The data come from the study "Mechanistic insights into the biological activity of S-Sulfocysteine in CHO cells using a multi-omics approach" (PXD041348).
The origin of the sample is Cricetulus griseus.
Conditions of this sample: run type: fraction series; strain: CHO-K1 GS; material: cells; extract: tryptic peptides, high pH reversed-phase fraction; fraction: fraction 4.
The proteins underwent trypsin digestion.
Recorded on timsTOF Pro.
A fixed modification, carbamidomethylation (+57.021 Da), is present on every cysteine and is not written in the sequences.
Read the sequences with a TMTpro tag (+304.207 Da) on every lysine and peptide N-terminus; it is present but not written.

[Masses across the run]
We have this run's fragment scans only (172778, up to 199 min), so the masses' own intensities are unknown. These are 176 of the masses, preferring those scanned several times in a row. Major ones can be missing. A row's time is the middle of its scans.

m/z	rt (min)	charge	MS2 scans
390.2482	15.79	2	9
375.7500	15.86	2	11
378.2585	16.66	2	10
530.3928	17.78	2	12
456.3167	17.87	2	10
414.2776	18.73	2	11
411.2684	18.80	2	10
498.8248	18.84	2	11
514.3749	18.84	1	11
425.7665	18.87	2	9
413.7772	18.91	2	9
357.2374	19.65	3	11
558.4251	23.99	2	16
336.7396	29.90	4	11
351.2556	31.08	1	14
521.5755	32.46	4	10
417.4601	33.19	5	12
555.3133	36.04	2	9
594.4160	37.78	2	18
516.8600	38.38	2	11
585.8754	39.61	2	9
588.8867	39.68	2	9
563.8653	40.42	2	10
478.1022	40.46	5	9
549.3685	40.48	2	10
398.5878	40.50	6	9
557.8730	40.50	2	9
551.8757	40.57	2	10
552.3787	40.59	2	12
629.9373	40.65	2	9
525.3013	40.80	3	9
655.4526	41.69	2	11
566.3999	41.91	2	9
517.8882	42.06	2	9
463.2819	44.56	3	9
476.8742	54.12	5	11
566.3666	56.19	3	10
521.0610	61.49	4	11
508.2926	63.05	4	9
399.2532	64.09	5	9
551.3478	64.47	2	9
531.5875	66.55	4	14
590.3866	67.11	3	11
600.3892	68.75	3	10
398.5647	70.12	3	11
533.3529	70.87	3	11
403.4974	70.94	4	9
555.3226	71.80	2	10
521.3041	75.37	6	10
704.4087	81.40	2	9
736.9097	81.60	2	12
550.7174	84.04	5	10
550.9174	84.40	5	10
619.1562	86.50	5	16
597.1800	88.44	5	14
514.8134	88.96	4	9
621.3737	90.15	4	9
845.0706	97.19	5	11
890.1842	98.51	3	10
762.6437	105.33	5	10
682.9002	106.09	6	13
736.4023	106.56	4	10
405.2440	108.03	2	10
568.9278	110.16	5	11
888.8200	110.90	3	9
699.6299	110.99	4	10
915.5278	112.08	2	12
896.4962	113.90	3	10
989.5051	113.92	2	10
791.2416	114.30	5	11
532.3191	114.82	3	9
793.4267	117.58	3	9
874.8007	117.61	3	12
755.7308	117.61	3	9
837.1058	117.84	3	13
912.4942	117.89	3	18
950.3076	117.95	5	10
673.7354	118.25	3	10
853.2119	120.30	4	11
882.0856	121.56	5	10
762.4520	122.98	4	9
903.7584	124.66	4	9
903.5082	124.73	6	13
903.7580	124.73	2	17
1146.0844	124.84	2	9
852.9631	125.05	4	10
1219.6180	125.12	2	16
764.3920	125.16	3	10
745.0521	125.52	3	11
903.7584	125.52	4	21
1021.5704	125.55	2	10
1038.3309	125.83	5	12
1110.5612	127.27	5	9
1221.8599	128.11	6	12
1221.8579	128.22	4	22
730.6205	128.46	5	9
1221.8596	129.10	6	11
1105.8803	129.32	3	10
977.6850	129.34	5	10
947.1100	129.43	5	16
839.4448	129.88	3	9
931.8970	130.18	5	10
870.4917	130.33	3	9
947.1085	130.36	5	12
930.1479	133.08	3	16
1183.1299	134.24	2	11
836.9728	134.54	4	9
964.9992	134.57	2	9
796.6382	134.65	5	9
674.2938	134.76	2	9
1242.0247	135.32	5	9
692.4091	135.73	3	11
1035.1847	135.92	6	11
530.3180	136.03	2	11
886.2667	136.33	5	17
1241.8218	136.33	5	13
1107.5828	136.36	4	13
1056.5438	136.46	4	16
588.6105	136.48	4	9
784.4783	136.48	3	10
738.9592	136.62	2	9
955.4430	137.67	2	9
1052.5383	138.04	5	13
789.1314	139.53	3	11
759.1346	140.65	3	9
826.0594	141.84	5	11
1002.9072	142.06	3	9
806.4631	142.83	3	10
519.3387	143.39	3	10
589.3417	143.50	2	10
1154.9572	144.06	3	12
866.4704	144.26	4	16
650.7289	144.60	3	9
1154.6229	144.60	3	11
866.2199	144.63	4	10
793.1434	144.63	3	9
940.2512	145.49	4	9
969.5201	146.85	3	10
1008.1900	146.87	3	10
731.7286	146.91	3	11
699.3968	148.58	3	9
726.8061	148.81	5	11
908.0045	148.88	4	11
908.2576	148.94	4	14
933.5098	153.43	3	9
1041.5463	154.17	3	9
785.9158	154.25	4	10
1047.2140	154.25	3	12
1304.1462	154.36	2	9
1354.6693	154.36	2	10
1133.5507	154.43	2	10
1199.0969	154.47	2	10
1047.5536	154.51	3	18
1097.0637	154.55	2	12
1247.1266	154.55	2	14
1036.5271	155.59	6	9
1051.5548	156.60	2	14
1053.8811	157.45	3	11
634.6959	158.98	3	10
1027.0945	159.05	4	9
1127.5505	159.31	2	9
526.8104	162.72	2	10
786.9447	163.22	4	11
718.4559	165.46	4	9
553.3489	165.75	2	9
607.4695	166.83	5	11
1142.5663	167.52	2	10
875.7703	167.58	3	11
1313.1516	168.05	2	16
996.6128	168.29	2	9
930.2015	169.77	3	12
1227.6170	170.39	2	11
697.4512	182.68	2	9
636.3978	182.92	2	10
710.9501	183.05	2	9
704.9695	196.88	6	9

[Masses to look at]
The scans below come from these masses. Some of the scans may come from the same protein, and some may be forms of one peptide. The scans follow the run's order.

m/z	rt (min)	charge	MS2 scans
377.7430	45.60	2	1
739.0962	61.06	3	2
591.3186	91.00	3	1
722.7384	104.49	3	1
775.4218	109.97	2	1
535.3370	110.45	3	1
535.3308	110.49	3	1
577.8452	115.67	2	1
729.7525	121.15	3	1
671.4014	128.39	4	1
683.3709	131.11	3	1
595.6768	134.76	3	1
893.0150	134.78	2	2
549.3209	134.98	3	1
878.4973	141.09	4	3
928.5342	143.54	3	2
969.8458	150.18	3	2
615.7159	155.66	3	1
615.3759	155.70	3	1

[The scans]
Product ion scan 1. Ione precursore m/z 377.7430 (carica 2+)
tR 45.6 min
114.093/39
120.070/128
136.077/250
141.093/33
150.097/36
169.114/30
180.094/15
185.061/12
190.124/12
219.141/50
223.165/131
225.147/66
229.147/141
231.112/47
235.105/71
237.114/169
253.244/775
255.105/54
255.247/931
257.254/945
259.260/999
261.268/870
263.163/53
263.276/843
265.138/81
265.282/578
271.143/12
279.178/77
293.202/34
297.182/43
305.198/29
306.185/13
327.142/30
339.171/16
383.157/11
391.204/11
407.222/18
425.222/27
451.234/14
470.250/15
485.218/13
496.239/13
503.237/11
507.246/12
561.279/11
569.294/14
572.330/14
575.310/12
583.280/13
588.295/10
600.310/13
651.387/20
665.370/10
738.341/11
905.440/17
Ranking: none found

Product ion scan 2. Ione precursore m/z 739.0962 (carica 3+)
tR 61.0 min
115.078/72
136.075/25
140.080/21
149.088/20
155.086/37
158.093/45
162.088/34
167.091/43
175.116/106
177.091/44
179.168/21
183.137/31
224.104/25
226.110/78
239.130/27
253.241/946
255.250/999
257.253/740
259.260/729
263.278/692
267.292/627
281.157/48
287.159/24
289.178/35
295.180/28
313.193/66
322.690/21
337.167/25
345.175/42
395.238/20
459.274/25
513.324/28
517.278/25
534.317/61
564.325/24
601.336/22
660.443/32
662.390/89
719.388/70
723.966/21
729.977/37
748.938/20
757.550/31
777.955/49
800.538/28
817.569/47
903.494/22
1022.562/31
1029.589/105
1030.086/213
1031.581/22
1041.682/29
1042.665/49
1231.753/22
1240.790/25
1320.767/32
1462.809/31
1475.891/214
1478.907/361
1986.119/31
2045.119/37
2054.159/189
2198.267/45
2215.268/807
Ranking:
1. GATQGPSAGAAPQPIKR (0.90)
Protein: Zinc finger protein 830 (Znf830, A0A8C2LH16)
Assigned peaks: 175.116 is y1; 817.569 is y4; 1042.665 is y6; 748.938 is y12^2+; 534.317 is b3; 662.390 is b4; 719.388 is b5; 903.494 is b7; 158.093 is y1-17; 800.538 is y4-17; 513.324 is y6-17^2+; 2215.268 is precursor

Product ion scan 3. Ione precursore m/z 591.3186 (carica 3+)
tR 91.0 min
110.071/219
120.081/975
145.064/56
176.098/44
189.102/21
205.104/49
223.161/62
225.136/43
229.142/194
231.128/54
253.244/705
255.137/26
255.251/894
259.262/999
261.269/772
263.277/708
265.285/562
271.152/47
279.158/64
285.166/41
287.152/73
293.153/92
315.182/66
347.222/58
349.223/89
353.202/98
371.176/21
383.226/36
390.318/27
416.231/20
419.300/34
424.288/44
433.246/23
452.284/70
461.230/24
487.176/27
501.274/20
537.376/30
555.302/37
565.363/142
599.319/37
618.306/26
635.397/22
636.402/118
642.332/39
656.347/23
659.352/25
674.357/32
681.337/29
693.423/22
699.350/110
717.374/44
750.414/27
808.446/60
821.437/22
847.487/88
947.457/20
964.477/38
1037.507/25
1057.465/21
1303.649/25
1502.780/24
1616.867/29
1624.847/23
Ranking:
1. FLQDTFGSSGRPR (0.90)
Protein: Alpha-mannosidase (H671_3g9977, A0A061IEI3)
Assigned peaks: 659.352 is y6; 964.477 is y9; 452.284 is b1; 565.363 is b2; 693.423 is b3; 808.446 is b4; 555.302 is y5-17; 642.332 is y6-17; 699.350 is y7-17; 947.457 is y9-17; 1303.649 is y12-17; 424.288 is a1; 537.376 is a2; 120.081 is imm F

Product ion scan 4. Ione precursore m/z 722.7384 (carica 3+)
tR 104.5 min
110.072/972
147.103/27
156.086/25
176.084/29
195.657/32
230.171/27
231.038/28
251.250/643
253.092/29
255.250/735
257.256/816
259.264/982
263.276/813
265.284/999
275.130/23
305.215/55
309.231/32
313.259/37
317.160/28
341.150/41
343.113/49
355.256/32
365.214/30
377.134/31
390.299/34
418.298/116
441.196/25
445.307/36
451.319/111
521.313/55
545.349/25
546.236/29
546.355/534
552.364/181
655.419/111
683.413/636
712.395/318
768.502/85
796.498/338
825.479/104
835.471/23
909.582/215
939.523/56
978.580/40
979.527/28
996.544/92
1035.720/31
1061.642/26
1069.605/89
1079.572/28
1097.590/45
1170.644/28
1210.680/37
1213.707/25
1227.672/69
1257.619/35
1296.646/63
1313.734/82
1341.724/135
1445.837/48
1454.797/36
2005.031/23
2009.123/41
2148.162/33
Ranking:
1. IQHILCTGNLCTK (0.99)
Protein: Vacuolar protein sorting-associated protein 29 (Vps29, A0A9J7FZP4)
Assigned peaks: 451.319 is y1; 552.364 is y2; 712.395 is y3; 825.479 is y4; 939.523 is y5; 996.544 is y6; 1097.590 is y7; 1257.619 is y8; 418.298 is b1; 546.355 is b2; 683.413 is b3; 796.498 is b4; 909.582 is b5; 1069.605 is b6; 1227.672 is b8; 1341.724 is b9; 1454.797 is b10; 979.527 is y6-17; 1079.572 is y7-18; 390.299 is a1; 655.419 is a3; 768.502 is a4; 1313.734 is a9; 110.072 is imm H; 305.215 is intact tag

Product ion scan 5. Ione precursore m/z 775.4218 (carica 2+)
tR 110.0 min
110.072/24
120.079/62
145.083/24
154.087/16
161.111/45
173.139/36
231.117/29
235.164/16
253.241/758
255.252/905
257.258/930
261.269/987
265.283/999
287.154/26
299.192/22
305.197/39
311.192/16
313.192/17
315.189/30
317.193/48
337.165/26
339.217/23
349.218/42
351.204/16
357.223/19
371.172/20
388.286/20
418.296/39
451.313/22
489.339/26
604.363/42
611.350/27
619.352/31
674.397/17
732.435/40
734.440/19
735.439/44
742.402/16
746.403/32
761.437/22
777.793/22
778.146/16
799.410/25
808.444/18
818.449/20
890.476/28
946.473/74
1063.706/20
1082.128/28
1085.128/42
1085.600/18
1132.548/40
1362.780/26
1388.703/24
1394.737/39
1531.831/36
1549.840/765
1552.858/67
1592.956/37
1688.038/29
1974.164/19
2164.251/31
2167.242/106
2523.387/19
Ranking:
1. IADFGMCK (0.85)
2. other (0.15)
Protein: protein kinase C (Prkcd, A0A9J7F2F1)
Assigned peaks: 451.313 is y1; 611.350 is y2; 742.402 is y3; 799.410 is y4; 946.473 is y5; 1132.548 is y7; 418.296 is b1; 489.339 is b2; 604.363 is b3; 808.444 is b5; 1549.840 is precursor; 120.079 is imm F

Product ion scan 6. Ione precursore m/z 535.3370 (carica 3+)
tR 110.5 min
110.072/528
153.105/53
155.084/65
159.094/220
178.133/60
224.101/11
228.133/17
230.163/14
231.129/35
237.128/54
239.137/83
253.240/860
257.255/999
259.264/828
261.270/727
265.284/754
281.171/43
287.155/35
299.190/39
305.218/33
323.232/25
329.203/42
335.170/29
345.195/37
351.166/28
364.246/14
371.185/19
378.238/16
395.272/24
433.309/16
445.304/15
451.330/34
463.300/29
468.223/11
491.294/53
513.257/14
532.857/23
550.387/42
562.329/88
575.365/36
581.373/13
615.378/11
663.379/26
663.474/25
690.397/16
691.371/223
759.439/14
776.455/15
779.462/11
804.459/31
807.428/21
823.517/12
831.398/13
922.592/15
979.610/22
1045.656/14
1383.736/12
Ranking:
1. WAEIHLVK (0.70)
2. other (0.30)
Protein: Alpha-mannosidase (H671_3g9977, A0A061IEI3), if the peptide is right
Assigned peaks: 550.387 is y2; 663.474 is y3; 491.294 is b1; 562.329 is b2; 691.371 is b3; 804.459 is b4; 433.309 is y1-18; 463.300 is a1; 663.379 is a3; 110.072 is imm H; 159.094 is imm W

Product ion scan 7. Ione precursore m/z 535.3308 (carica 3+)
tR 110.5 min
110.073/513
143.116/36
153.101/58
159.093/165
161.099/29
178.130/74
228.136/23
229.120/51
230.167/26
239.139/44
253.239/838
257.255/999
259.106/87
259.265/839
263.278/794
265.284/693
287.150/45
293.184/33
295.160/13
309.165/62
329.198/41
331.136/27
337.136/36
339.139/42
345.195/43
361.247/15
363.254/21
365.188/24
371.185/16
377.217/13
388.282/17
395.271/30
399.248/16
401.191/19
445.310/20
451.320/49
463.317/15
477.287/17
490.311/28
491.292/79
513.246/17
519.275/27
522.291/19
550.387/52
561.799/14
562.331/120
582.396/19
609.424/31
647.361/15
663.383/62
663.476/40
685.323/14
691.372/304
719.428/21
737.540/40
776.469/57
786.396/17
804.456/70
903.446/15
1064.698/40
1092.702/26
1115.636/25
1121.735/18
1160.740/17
Ranking:
1. WAEIHLVK (0.95)
Protein: Alpha-mannosidase (H671_3g9977, A0A061IEI3)
Assigned peaks: 451.320 is y1; 550.387 is y2; 663.476 is y3; 491.292 is b1; 562.331 is b2; 691.372 is b3; 804.456 is b4; 663.383 is a3; 110.073 is imm H; 159.093 is imm W

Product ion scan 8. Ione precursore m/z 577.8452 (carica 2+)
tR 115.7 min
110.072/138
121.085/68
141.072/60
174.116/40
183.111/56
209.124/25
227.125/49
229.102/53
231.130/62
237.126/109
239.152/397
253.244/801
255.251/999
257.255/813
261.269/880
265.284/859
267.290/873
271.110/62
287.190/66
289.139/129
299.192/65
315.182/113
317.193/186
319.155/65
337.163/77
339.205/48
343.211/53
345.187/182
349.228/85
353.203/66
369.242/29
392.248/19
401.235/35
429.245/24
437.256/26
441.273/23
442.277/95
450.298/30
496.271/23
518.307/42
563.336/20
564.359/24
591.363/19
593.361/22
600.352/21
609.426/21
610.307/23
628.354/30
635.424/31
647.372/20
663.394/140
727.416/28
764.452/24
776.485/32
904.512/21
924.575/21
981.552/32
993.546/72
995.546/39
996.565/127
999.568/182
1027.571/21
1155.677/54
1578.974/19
Ranking:
1. SLSALFGR (0.90)
Protein: Beta-1,4-galactosyltransferase 3 (B4GALT3, Q80WN8)
Assigned peaks: 563.336 is y5; 392.248 is b1; 663.394 is b4; 776.485 is b5; 564.359 is a3

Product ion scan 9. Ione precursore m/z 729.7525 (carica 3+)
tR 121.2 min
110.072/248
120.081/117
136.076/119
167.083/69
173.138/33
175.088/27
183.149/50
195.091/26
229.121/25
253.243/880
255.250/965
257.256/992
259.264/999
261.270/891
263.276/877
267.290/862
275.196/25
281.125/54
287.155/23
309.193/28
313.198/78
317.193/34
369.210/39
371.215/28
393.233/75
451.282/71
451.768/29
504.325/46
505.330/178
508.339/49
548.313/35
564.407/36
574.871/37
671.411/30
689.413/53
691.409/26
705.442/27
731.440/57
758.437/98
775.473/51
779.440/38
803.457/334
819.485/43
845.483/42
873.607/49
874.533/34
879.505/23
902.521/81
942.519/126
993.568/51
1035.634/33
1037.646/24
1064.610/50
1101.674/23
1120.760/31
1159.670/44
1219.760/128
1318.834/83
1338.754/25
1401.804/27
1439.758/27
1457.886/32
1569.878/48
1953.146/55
Ranking:
1. TVPSNVVMLPSSYGK (0.90)
Protein: Alpha-mannosidase (H671_3g9977, A0A061IEI3)
Assigned peaks: 508.339 is y2; 671.411 is y3; 758.437 is y4; 942.519 is y6; 505.330 is b2; 689.413 is b4; 803.457 is b5; 902.521 is b6; 874.533 is a6; 136.076 is imm Y

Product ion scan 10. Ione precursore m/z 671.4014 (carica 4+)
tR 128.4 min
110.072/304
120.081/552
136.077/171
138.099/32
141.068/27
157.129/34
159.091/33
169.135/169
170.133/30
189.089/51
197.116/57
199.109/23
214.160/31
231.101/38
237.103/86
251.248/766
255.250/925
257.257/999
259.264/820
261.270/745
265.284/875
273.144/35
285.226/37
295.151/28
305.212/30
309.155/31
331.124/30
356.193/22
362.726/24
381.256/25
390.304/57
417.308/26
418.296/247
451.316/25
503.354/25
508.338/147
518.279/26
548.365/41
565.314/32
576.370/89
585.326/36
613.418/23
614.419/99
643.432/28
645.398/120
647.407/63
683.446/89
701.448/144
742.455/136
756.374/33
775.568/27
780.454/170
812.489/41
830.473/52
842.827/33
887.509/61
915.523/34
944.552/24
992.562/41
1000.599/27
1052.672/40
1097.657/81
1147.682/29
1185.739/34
Ranking:
1. LPVSEGIFFVKDPHGK (0.99)
Protein: Alpha-mannosidase (H671_3g9977, A0A061IEI3)
Assigned peaks: 451.316 is y1; 508.338 is y2; 645.398 is y3; 742.455 is y4; 418.296 is b1; 614.419 is b3; 701.448 is b4; 887.509 is b6; 1000.599 is b7; 1147.682 is b8; 683.446 is b4-18; 812.489 is b5-18; 390.304 is a1; 110.072 is imm H; 120.081 is imm F; 305.212 is intact tag

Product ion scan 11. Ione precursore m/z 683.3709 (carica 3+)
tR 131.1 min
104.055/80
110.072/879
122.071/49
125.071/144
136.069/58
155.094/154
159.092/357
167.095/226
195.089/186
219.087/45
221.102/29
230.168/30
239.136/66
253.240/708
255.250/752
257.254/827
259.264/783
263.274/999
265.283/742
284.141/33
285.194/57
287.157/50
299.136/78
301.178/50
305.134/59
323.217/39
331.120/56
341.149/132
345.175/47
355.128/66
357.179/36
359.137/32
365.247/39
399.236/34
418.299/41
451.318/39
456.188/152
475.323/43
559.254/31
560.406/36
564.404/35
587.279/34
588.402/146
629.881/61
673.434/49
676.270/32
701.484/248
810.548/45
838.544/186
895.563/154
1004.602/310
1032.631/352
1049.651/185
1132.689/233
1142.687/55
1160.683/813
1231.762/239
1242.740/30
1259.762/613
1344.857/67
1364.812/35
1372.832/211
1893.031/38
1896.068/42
Ranking:
1. IGLIHGHQVIPWGDMA (0.99)
Protein: Vacuolar protein sorting-associated protein 29 (Vps29, A0A9J7FZP4)
Assigned peaks: 676.270 is y6; 418.299 is b1; 475.323 is b2; 588.402 is b3; 701.484 is b4; 838.544 is b5; 895.563 is b6; 1032.631 is b7; 1160.683 is b8; 1259.762 is b9; 1372.832 is b10; 1142.687 is b8-18; 1242.740 is b9-17; 560.406 is a3; 810.548 is a5; 1132.689 is a8; 1231.762 is a9; 456.188 is internal PWGD; 104.055 is imm M; 110.072 is imm H; 159.092 is imm W

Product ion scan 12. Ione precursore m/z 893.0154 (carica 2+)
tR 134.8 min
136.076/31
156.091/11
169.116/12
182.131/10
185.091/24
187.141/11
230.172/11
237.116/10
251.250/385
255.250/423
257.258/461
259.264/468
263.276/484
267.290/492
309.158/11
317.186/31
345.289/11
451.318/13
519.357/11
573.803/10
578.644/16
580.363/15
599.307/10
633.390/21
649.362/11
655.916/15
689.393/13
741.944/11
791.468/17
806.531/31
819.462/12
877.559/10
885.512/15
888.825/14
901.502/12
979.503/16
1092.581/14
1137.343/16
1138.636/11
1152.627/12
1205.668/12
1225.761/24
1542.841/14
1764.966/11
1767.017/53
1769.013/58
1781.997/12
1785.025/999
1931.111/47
Ranking:
1. TINWCLLEK (0.90)
Protein: protein kinase C (Prkcd, A0A9J7F2F1)
Assigned peaks: 451.318 is y1; 580.363 is y2; 806.531 is y4; 1152.627 is y6; 633.390 is b3; 819.462 is b4; 979.503 is b5; 1092.581 is b6; 1205.668 is b7; 1785.025 is precursor

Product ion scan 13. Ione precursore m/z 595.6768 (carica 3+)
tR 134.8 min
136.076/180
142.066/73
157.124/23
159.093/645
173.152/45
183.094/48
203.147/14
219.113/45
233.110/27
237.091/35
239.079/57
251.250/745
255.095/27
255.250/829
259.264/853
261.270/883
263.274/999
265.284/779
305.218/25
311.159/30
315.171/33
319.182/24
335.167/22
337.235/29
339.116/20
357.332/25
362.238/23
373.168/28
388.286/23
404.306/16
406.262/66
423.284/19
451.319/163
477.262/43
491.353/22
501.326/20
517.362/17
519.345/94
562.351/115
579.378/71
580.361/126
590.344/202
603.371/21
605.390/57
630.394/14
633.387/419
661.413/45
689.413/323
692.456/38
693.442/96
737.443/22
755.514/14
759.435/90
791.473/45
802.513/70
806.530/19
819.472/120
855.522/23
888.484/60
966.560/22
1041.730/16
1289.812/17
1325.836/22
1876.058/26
The same neutral mass as scan 12, at another charge and at about the same time. Recurring here: scan 12's b3, b4, y1, y2 and y4.
Ranking:
1. TINWCLLEK (0.99)
Protein: protein kinase C (Prkcd, A0A9J7F2F1)
Assigned peaks: 451.319 is y1; 580.361 is y2; 693.442 is y3; 806.530 is y4; 966.560 is y5; 406.262 is b1; 519.345 is b2; 633.387 is b3; 819.472 is b4; 562.351 is y2-18; 491.353 is a2; 605.390 is a3; 791.473 is a4; 159.093 is imm W

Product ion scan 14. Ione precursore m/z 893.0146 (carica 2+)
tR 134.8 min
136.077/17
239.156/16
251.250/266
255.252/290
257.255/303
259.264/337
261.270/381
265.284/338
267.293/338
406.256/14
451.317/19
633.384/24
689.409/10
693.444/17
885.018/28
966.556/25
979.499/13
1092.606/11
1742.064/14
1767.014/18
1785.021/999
The same precursor as scan 12 and at about the same time. The peaks in common include scan 12's b3, b5 and y1.
Ranking:
1. TINWCLLEK (0.90)
Protein: protein kinase C (Prkcd, A0A9J7F2F1)
Assigned peaks: 451.317 is y1; 693.444 is y3; 966.556 is y5; 406.256 is b1; 633.384 is b3; 979.499 is b5; 1785.021 is precursor

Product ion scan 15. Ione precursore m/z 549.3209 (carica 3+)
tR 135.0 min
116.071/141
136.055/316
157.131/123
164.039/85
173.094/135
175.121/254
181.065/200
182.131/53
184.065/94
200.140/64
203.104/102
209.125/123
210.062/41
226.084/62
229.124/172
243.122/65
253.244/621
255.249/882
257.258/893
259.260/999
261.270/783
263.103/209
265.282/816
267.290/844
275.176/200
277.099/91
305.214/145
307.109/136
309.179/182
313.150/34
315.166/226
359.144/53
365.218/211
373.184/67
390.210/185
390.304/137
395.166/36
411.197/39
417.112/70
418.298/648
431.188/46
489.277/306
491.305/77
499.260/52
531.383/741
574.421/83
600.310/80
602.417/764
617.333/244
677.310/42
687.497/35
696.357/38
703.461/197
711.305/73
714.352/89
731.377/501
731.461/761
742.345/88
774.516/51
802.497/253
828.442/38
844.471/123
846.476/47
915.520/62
Ranking:
1. LLAEALNQVSQR (0.99)
Protein: protein kinase C (Prkcd, A0A9J7F2F1)
Assigned peaks: 175.121 is y1; 390.210 is y3; 489.277 is y4; 617.333 is y5; 731.377 is y6; 844.471 is y7; 418.298 is b1; 531.383 is b2; 602.417 is b3; 731.461 is b4; 802.497 is b5; 373.184 is y3-17; 600.310 is y5-17; 714.352 is y6-17; 390.304 is a1; 574.421 is a3; 703.461 is a4; 315.166 is internal QVS; 305.214 is intact tag

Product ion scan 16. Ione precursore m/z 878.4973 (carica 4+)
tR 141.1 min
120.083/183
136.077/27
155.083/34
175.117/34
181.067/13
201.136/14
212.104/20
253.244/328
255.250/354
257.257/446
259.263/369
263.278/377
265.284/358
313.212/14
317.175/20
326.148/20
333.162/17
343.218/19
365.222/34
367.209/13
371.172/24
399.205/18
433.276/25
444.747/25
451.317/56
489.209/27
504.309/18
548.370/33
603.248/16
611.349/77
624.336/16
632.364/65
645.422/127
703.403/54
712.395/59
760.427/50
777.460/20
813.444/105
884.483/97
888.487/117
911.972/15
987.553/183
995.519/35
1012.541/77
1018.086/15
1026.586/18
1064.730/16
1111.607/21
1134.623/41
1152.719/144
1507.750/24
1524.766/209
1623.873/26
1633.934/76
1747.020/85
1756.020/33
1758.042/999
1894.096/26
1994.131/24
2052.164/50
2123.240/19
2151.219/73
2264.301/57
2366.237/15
Ranking:
1. GSASLKPPTADLFTGVLPNNYNPPK (0.90)
Protein: Alpha-mannosidase (H671_3g9977, A0A061IEI3)
Assigned peaks: 451.317 is y1; 548.370 is y2; 645.422 is y3; 624.336 is y8^2+; 1152.719 is b6; 1633.934 is b11; 1747.020 is b12; 1894.096 is b13; 2052.164 is b15; 1026.586 is b15^2+; 2151.219 is b16; 2264.301 is b17; 2123.240 is a16; 136.077 is imm Y
Further peaks fit a co-eluting peptide: QAQAGQVFENFVQATTCK, charge 3, m/z 879.13; its peaks: 504.309 is b2; 611.349 is y2; 632.364 is b3; 703.403 is b4; 712.395 is y3; 760.427 is b5; 813.444 is y4; 884.483 is y5; 888.487 is b6; 987.553 is b7; 1012.541 is y6; 1111.607 is y7; 1134.623 is b8; 1524.766 is b11

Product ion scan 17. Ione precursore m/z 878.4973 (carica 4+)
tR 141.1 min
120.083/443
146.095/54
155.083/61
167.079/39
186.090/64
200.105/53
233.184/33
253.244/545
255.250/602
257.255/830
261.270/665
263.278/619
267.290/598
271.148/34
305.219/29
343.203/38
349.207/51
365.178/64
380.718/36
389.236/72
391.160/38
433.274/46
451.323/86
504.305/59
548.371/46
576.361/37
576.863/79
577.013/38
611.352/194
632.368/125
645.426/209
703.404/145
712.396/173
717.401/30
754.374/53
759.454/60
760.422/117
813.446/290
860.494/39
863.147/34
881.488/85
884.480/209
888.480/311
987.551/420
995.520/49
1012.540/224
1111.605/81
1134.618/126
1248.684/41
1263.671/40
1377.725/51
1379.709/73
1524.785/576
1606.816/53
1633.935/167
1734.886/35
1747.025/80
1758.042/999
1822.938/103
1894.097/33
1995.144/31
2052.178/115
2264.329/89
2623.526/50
Same precursor as scan 16 and at about the same time. Recurring here: scan 16's b11, b12, b13, b15, b17, y1, y2 and y3.
Ranking:
1. GSASLKPPTADLFTGVLPNNYNPPK (0.90)
Protein: Alpha-mannosidase (H671_3g9977, A0A061IEI3)
Assigned peaks: 451.323 is y1; 548.371 is y2; 645.426 is y3; 759.454 is y4; 576.863 is b6^2+; 1633.935 is b11; 1747.025 is b12; 1894.097 is b13; 1995.144 is b14; 2052.178 is b15; 2264.329 is b17; 120.083 is imm F
Further peaks fit a co-eluting peptide: QAQAGQVFENFVQATTCK, charge 3, m/z 879.13; its peaks: 611.352 is y2; 632.368 is b3; 703.404 is b4; 712.396 is y3; 813.446 is y4; 884.480 is y5; 987.551 is b7; 1012.540 is y6; 1111.605 is y7; 1134.618 is b8; 1263.671 is b9; 1524.785 is b11; 1822.938 is b14

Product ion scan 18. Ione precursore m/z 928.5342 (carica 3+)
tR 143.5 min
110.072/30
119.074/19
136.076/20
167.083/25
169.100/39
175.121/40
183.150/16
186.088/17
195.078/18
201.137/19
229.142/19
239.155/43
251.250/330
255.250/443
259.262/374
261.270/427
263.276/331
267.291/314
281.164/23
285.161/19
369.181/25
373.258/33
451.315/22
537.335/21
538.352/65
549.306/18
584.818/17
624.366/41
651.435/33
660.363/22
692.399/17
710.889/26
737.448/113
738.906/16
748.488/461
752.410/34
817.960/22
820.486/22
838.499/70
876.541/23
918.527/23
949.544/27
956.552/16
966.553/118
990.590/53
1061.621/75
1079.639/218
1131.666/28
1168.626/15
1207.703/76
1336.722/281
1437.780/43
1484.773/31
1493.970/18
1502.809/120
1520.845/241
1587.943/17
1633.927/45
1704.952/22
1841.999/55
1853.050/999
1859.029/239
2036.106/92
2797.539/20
Ranking:
1. AFTITQLQETTLAANQPLSK (0.99)
Protein: Alpha-mannosidase (H671_3g9977, A0A061IEI3)
Assigned peaks: 451.315 is y1; 538.352 is y2; 651.435 is y3; 748.488 is y4; 876.541 is y5; 990.590 is y6; 1061.621 is y7; 1704.952 is y13; 624.366 is b3; 737.448 is b4; 838.499 is b5; 966.553 is b6; 1079.639 is b7; 1207.703 is b8; 1336.722 is b9; 1437.780 is b10; 2036.106 is b16; 820.486 is b5-18; 949.544 is b6-17; 1520.845 is b11-18; 1633.927 is b12-18

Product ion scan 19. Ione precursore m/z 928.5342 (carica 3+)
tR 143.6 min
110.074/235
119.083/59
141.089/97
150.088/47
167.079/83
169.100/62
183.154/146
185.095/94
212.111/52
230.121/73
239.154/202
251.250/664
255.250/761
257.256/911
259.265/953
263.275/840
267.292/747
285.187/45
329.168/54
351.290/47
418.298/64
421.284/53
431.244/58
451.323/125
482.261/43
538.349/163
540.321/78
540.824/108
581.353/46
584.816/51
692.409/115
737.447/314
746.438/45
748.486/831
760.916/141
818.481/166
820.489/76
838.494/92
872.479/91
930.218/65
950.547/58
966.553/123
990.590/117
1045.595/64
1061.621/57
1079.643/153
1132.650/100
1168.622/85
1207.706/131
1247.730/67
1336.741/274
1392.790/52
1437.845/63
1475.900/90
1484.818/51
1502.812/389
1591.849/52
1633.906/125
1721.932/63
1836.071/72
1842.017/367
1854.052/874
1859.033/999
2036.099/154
The same precursor as scan 18 and at about the same time. The peaks in common include scan 18's b8, b9, b16, y1, y2, y4, y6 and y7.
Ranking:
1. AFTITQLQETTLAANQPLSK (0.99)
Protein: Alpha-mannosidase (H671_3g9977, A0A061IEI3)
Assigned peaks: 451.323 is y1; 538.349 is y2; 748.486 is y4; 990.590 is y6; 1061.621 is y7; 1132.650 is y8; 737.447 is b4; 838.494 is b5; 966.553 is b6; 1079.643 is b7; 1207.706 is b8; 1336.741 is b9; 2036.099 is b16; 820.489 is b5-18; 1633.906 is b12-18

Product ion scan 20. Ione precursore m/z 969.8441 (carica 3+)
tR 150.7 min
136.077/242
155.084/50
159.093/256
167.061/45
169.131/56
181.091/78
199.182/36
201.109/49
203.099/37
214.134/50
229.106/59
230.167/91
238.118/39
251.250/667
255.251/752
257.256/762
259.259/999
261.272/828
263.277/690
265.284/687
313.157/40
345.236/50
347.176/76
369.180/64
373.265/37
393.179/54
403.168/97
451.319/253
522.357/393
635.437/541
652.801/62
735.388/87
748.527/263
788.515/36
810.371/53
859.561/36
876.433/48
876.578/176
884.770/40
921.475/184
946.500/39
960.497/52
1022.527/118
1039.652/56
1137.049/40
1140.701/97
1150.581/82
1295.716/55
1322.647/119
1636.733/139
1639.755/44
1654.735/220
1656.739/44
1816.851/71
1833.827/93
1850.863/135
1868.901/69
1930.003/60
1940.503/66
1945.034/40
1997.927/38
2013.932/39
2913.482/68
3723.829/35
Ranking:
1. TQNSWTQDGMNSLTYQLLAK (0.99)
Protein: Beta-1,4-galactosyltransferase 3 (B4GALT3, Q80WN8)
Assigned peaks: 451.319 is y1; 522.357 is y2; 635.437 is y3; 748.527 is y4; 876.578 is y5; 1039.652 is y6; 1140.701 is y7; 735.388 is b4; 921.475 is b5; 1022.527 is b6; 1150.581 is b7; 1322.647 is b9; 1654.735 is b12; 1868.901 is b14; 859.561 is y5-17; 1636.733 is b12-18; 1850.863 is b14-18; 2013.932 is b15-18; 393.179 is internal TYQ; 136.077 is imm Y; 159.093 is imm W

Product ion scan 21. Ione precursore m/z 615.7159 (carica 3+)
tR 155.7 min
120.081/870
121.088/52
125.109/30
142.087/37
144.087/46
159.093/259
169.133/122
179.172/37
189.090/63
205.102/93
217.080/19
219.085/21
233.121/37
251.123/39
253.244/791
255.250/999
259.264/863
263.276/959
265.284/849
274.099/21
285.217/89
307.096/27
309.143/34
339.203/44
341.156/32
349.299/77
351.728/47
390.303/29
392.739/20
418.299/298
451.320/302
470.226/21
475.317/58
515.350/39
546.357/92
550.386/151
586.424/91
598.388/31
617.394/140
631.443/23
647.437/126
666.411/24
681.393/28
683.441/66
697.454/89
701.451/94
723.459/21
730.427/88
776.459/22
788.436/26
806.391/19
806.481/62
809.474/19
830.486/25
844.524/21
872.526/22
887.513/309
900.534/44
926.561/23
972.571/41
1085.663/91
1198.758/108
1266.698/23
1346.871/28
Ranking:
1. LPVSEGIFFVK via the M+1 peak (0.99)
Protein: Alpha-mannosidase (H671_3g9977, A0A061IEI3)
Assigned peaks: 451.320 is y1; 550.386 is y2; 697.454 is y3; 844.524 is y4; 418.299 is b1; 515.350 is b2; 701.451 is b4; 830.486 is b5; 887.513 is b6; 683.441 is b4-18; 390.303 is a1; 586.424 is a3; 470.226 is internal PVSEG; 120.081 is imm F

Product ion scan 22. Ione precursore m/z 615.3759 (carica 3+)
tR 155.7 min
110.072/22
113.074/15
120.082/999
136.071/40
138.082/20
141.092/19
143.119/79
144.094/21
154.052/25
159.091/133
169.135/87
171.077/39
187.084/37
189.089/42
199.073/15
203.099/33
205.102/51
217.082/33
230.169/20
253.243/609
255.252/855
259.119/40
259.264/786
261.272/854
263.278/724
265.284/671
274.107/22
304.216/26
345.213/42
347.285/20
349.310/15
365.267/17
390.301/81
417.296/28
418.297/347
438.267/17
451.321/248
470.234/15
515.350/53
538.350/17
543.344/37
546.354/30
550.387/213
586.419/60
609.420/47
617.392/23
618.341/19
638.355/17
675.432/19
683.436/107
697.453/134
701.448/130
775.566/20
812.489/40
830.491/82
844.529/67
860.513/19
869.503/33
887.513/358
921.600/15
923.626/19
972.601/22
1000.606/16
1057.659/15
Against scan 10, the neutral mass is about 838.47 Da lighter. Recurring here: scan 10's b1, b4, b6, b7 and y1.
Ranking:
1. LPVSEGIFFVK (0.99)
Protein: Alpha-mannosidase (H671_3g9977, A0A061IEI3)
Assigned peaks: 451.321 is y1; 550.387 is y2; 697.453 is y3; 844.529 is y4; 418.297 is b1; 515.350 is b2; 701.448 is b4; 830.491 is b5; 887.513 is b6; 1000.606 is b7; 683.436 is b4-18; 812.489 is b5-18; 869.503 is b6-18; 390.301 is a1; 586.419 is a3; 972.601 is a7; 120.082 is imm F

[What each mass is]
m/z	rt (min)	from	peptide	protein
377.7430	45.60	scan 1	unknown	-
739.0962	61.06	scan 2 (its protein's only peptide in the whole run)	GATQGPSAGAAPQPIKR	Znf830 (rests on one peptide)
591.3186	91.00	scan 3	FLQDTFGSSGRPR	Alpha-mannosidase (A0A061IEI3)
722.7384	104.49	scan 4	IQHILCTGNLCTK	Vps29
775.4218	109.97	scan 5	IADFGMCK	Prkcd
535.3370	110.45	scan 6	WAEIHLVK (uncertain)	Alpha-mannosidase (A0A061IEI3), if the peptide is right
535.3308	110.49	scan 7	WAEIHLVK	Alpha-mannosidase (A0A061IEI3)
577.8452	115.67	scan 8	SLSALFGR	B4GALT3
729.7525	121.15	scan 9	TVPSNVVMLPSSYGK	Alpha-mannosidase (A0A061IEI3)
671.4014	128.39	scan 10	LPVSEGIFFVKDPHGK	Alpha-mannosidase (A0A061IEI3)
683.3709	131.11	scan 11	IGLIHGHQVIPWGDMA	Vps29
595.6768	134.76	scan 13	TINWCLLEK	Prkcd
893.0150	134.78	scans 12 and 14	TINWCLLEK	Prkcd
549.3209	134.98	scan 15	LLAEALNQVSQR	Prkcd
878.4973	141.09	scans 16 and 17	GSASLKPPTADLFTGVLPNNYNPPK	Alpha-mannosidase (A0A061IEI3)
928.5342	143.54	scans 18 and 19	AFTITQLQETTLAANQPLSK	Alpha-mannosidase (A0A061IEI3)
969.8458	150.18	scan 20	TQNSWTQDGMNSLTYQLLAK	B4GALT3
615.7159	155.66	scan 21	LPVSEGIFFVK via the M+1 peak	Alpha-mannosidase (A0A061IEI3)
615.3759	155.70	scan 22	LPVSEGIFFVK	Alpha-mannosidase (A0A061IEI3)

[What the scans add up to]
- Scans 3, 7, 9, 10, 16, 17, 18, 19, 21 and 22: 7 peptides of Alpha-mannosidase (H671_3g9977, A0A061IEI3). These scans cover residues 178-190, 241-265, 529-559, 676-683 and 945-964 of its 1010 residues. Scan 6 may belong here too.
- Scans 4 and 11: 2 peptides of Vacuolar protein sorting-associated protein 29 (Vps29, A0A9J7FZP4). These scans cover residues 50-62 and 101-116 of its 201 residues.
- Scans 5, 12, 13, 14 and 15: 3 peptides of protein kinase C (Prkcd, A0A9J7F2F1). These scans cover residues 286-297, 515-522 and 631-639 of its 702 residues.
- Scans 8 and 20: 2 peptides of Beta-1,4-galactosyltransferase 3 (B4GALT3, Q80WN8). These scans cover residues 33-40 and 312-331 of its 395 residues.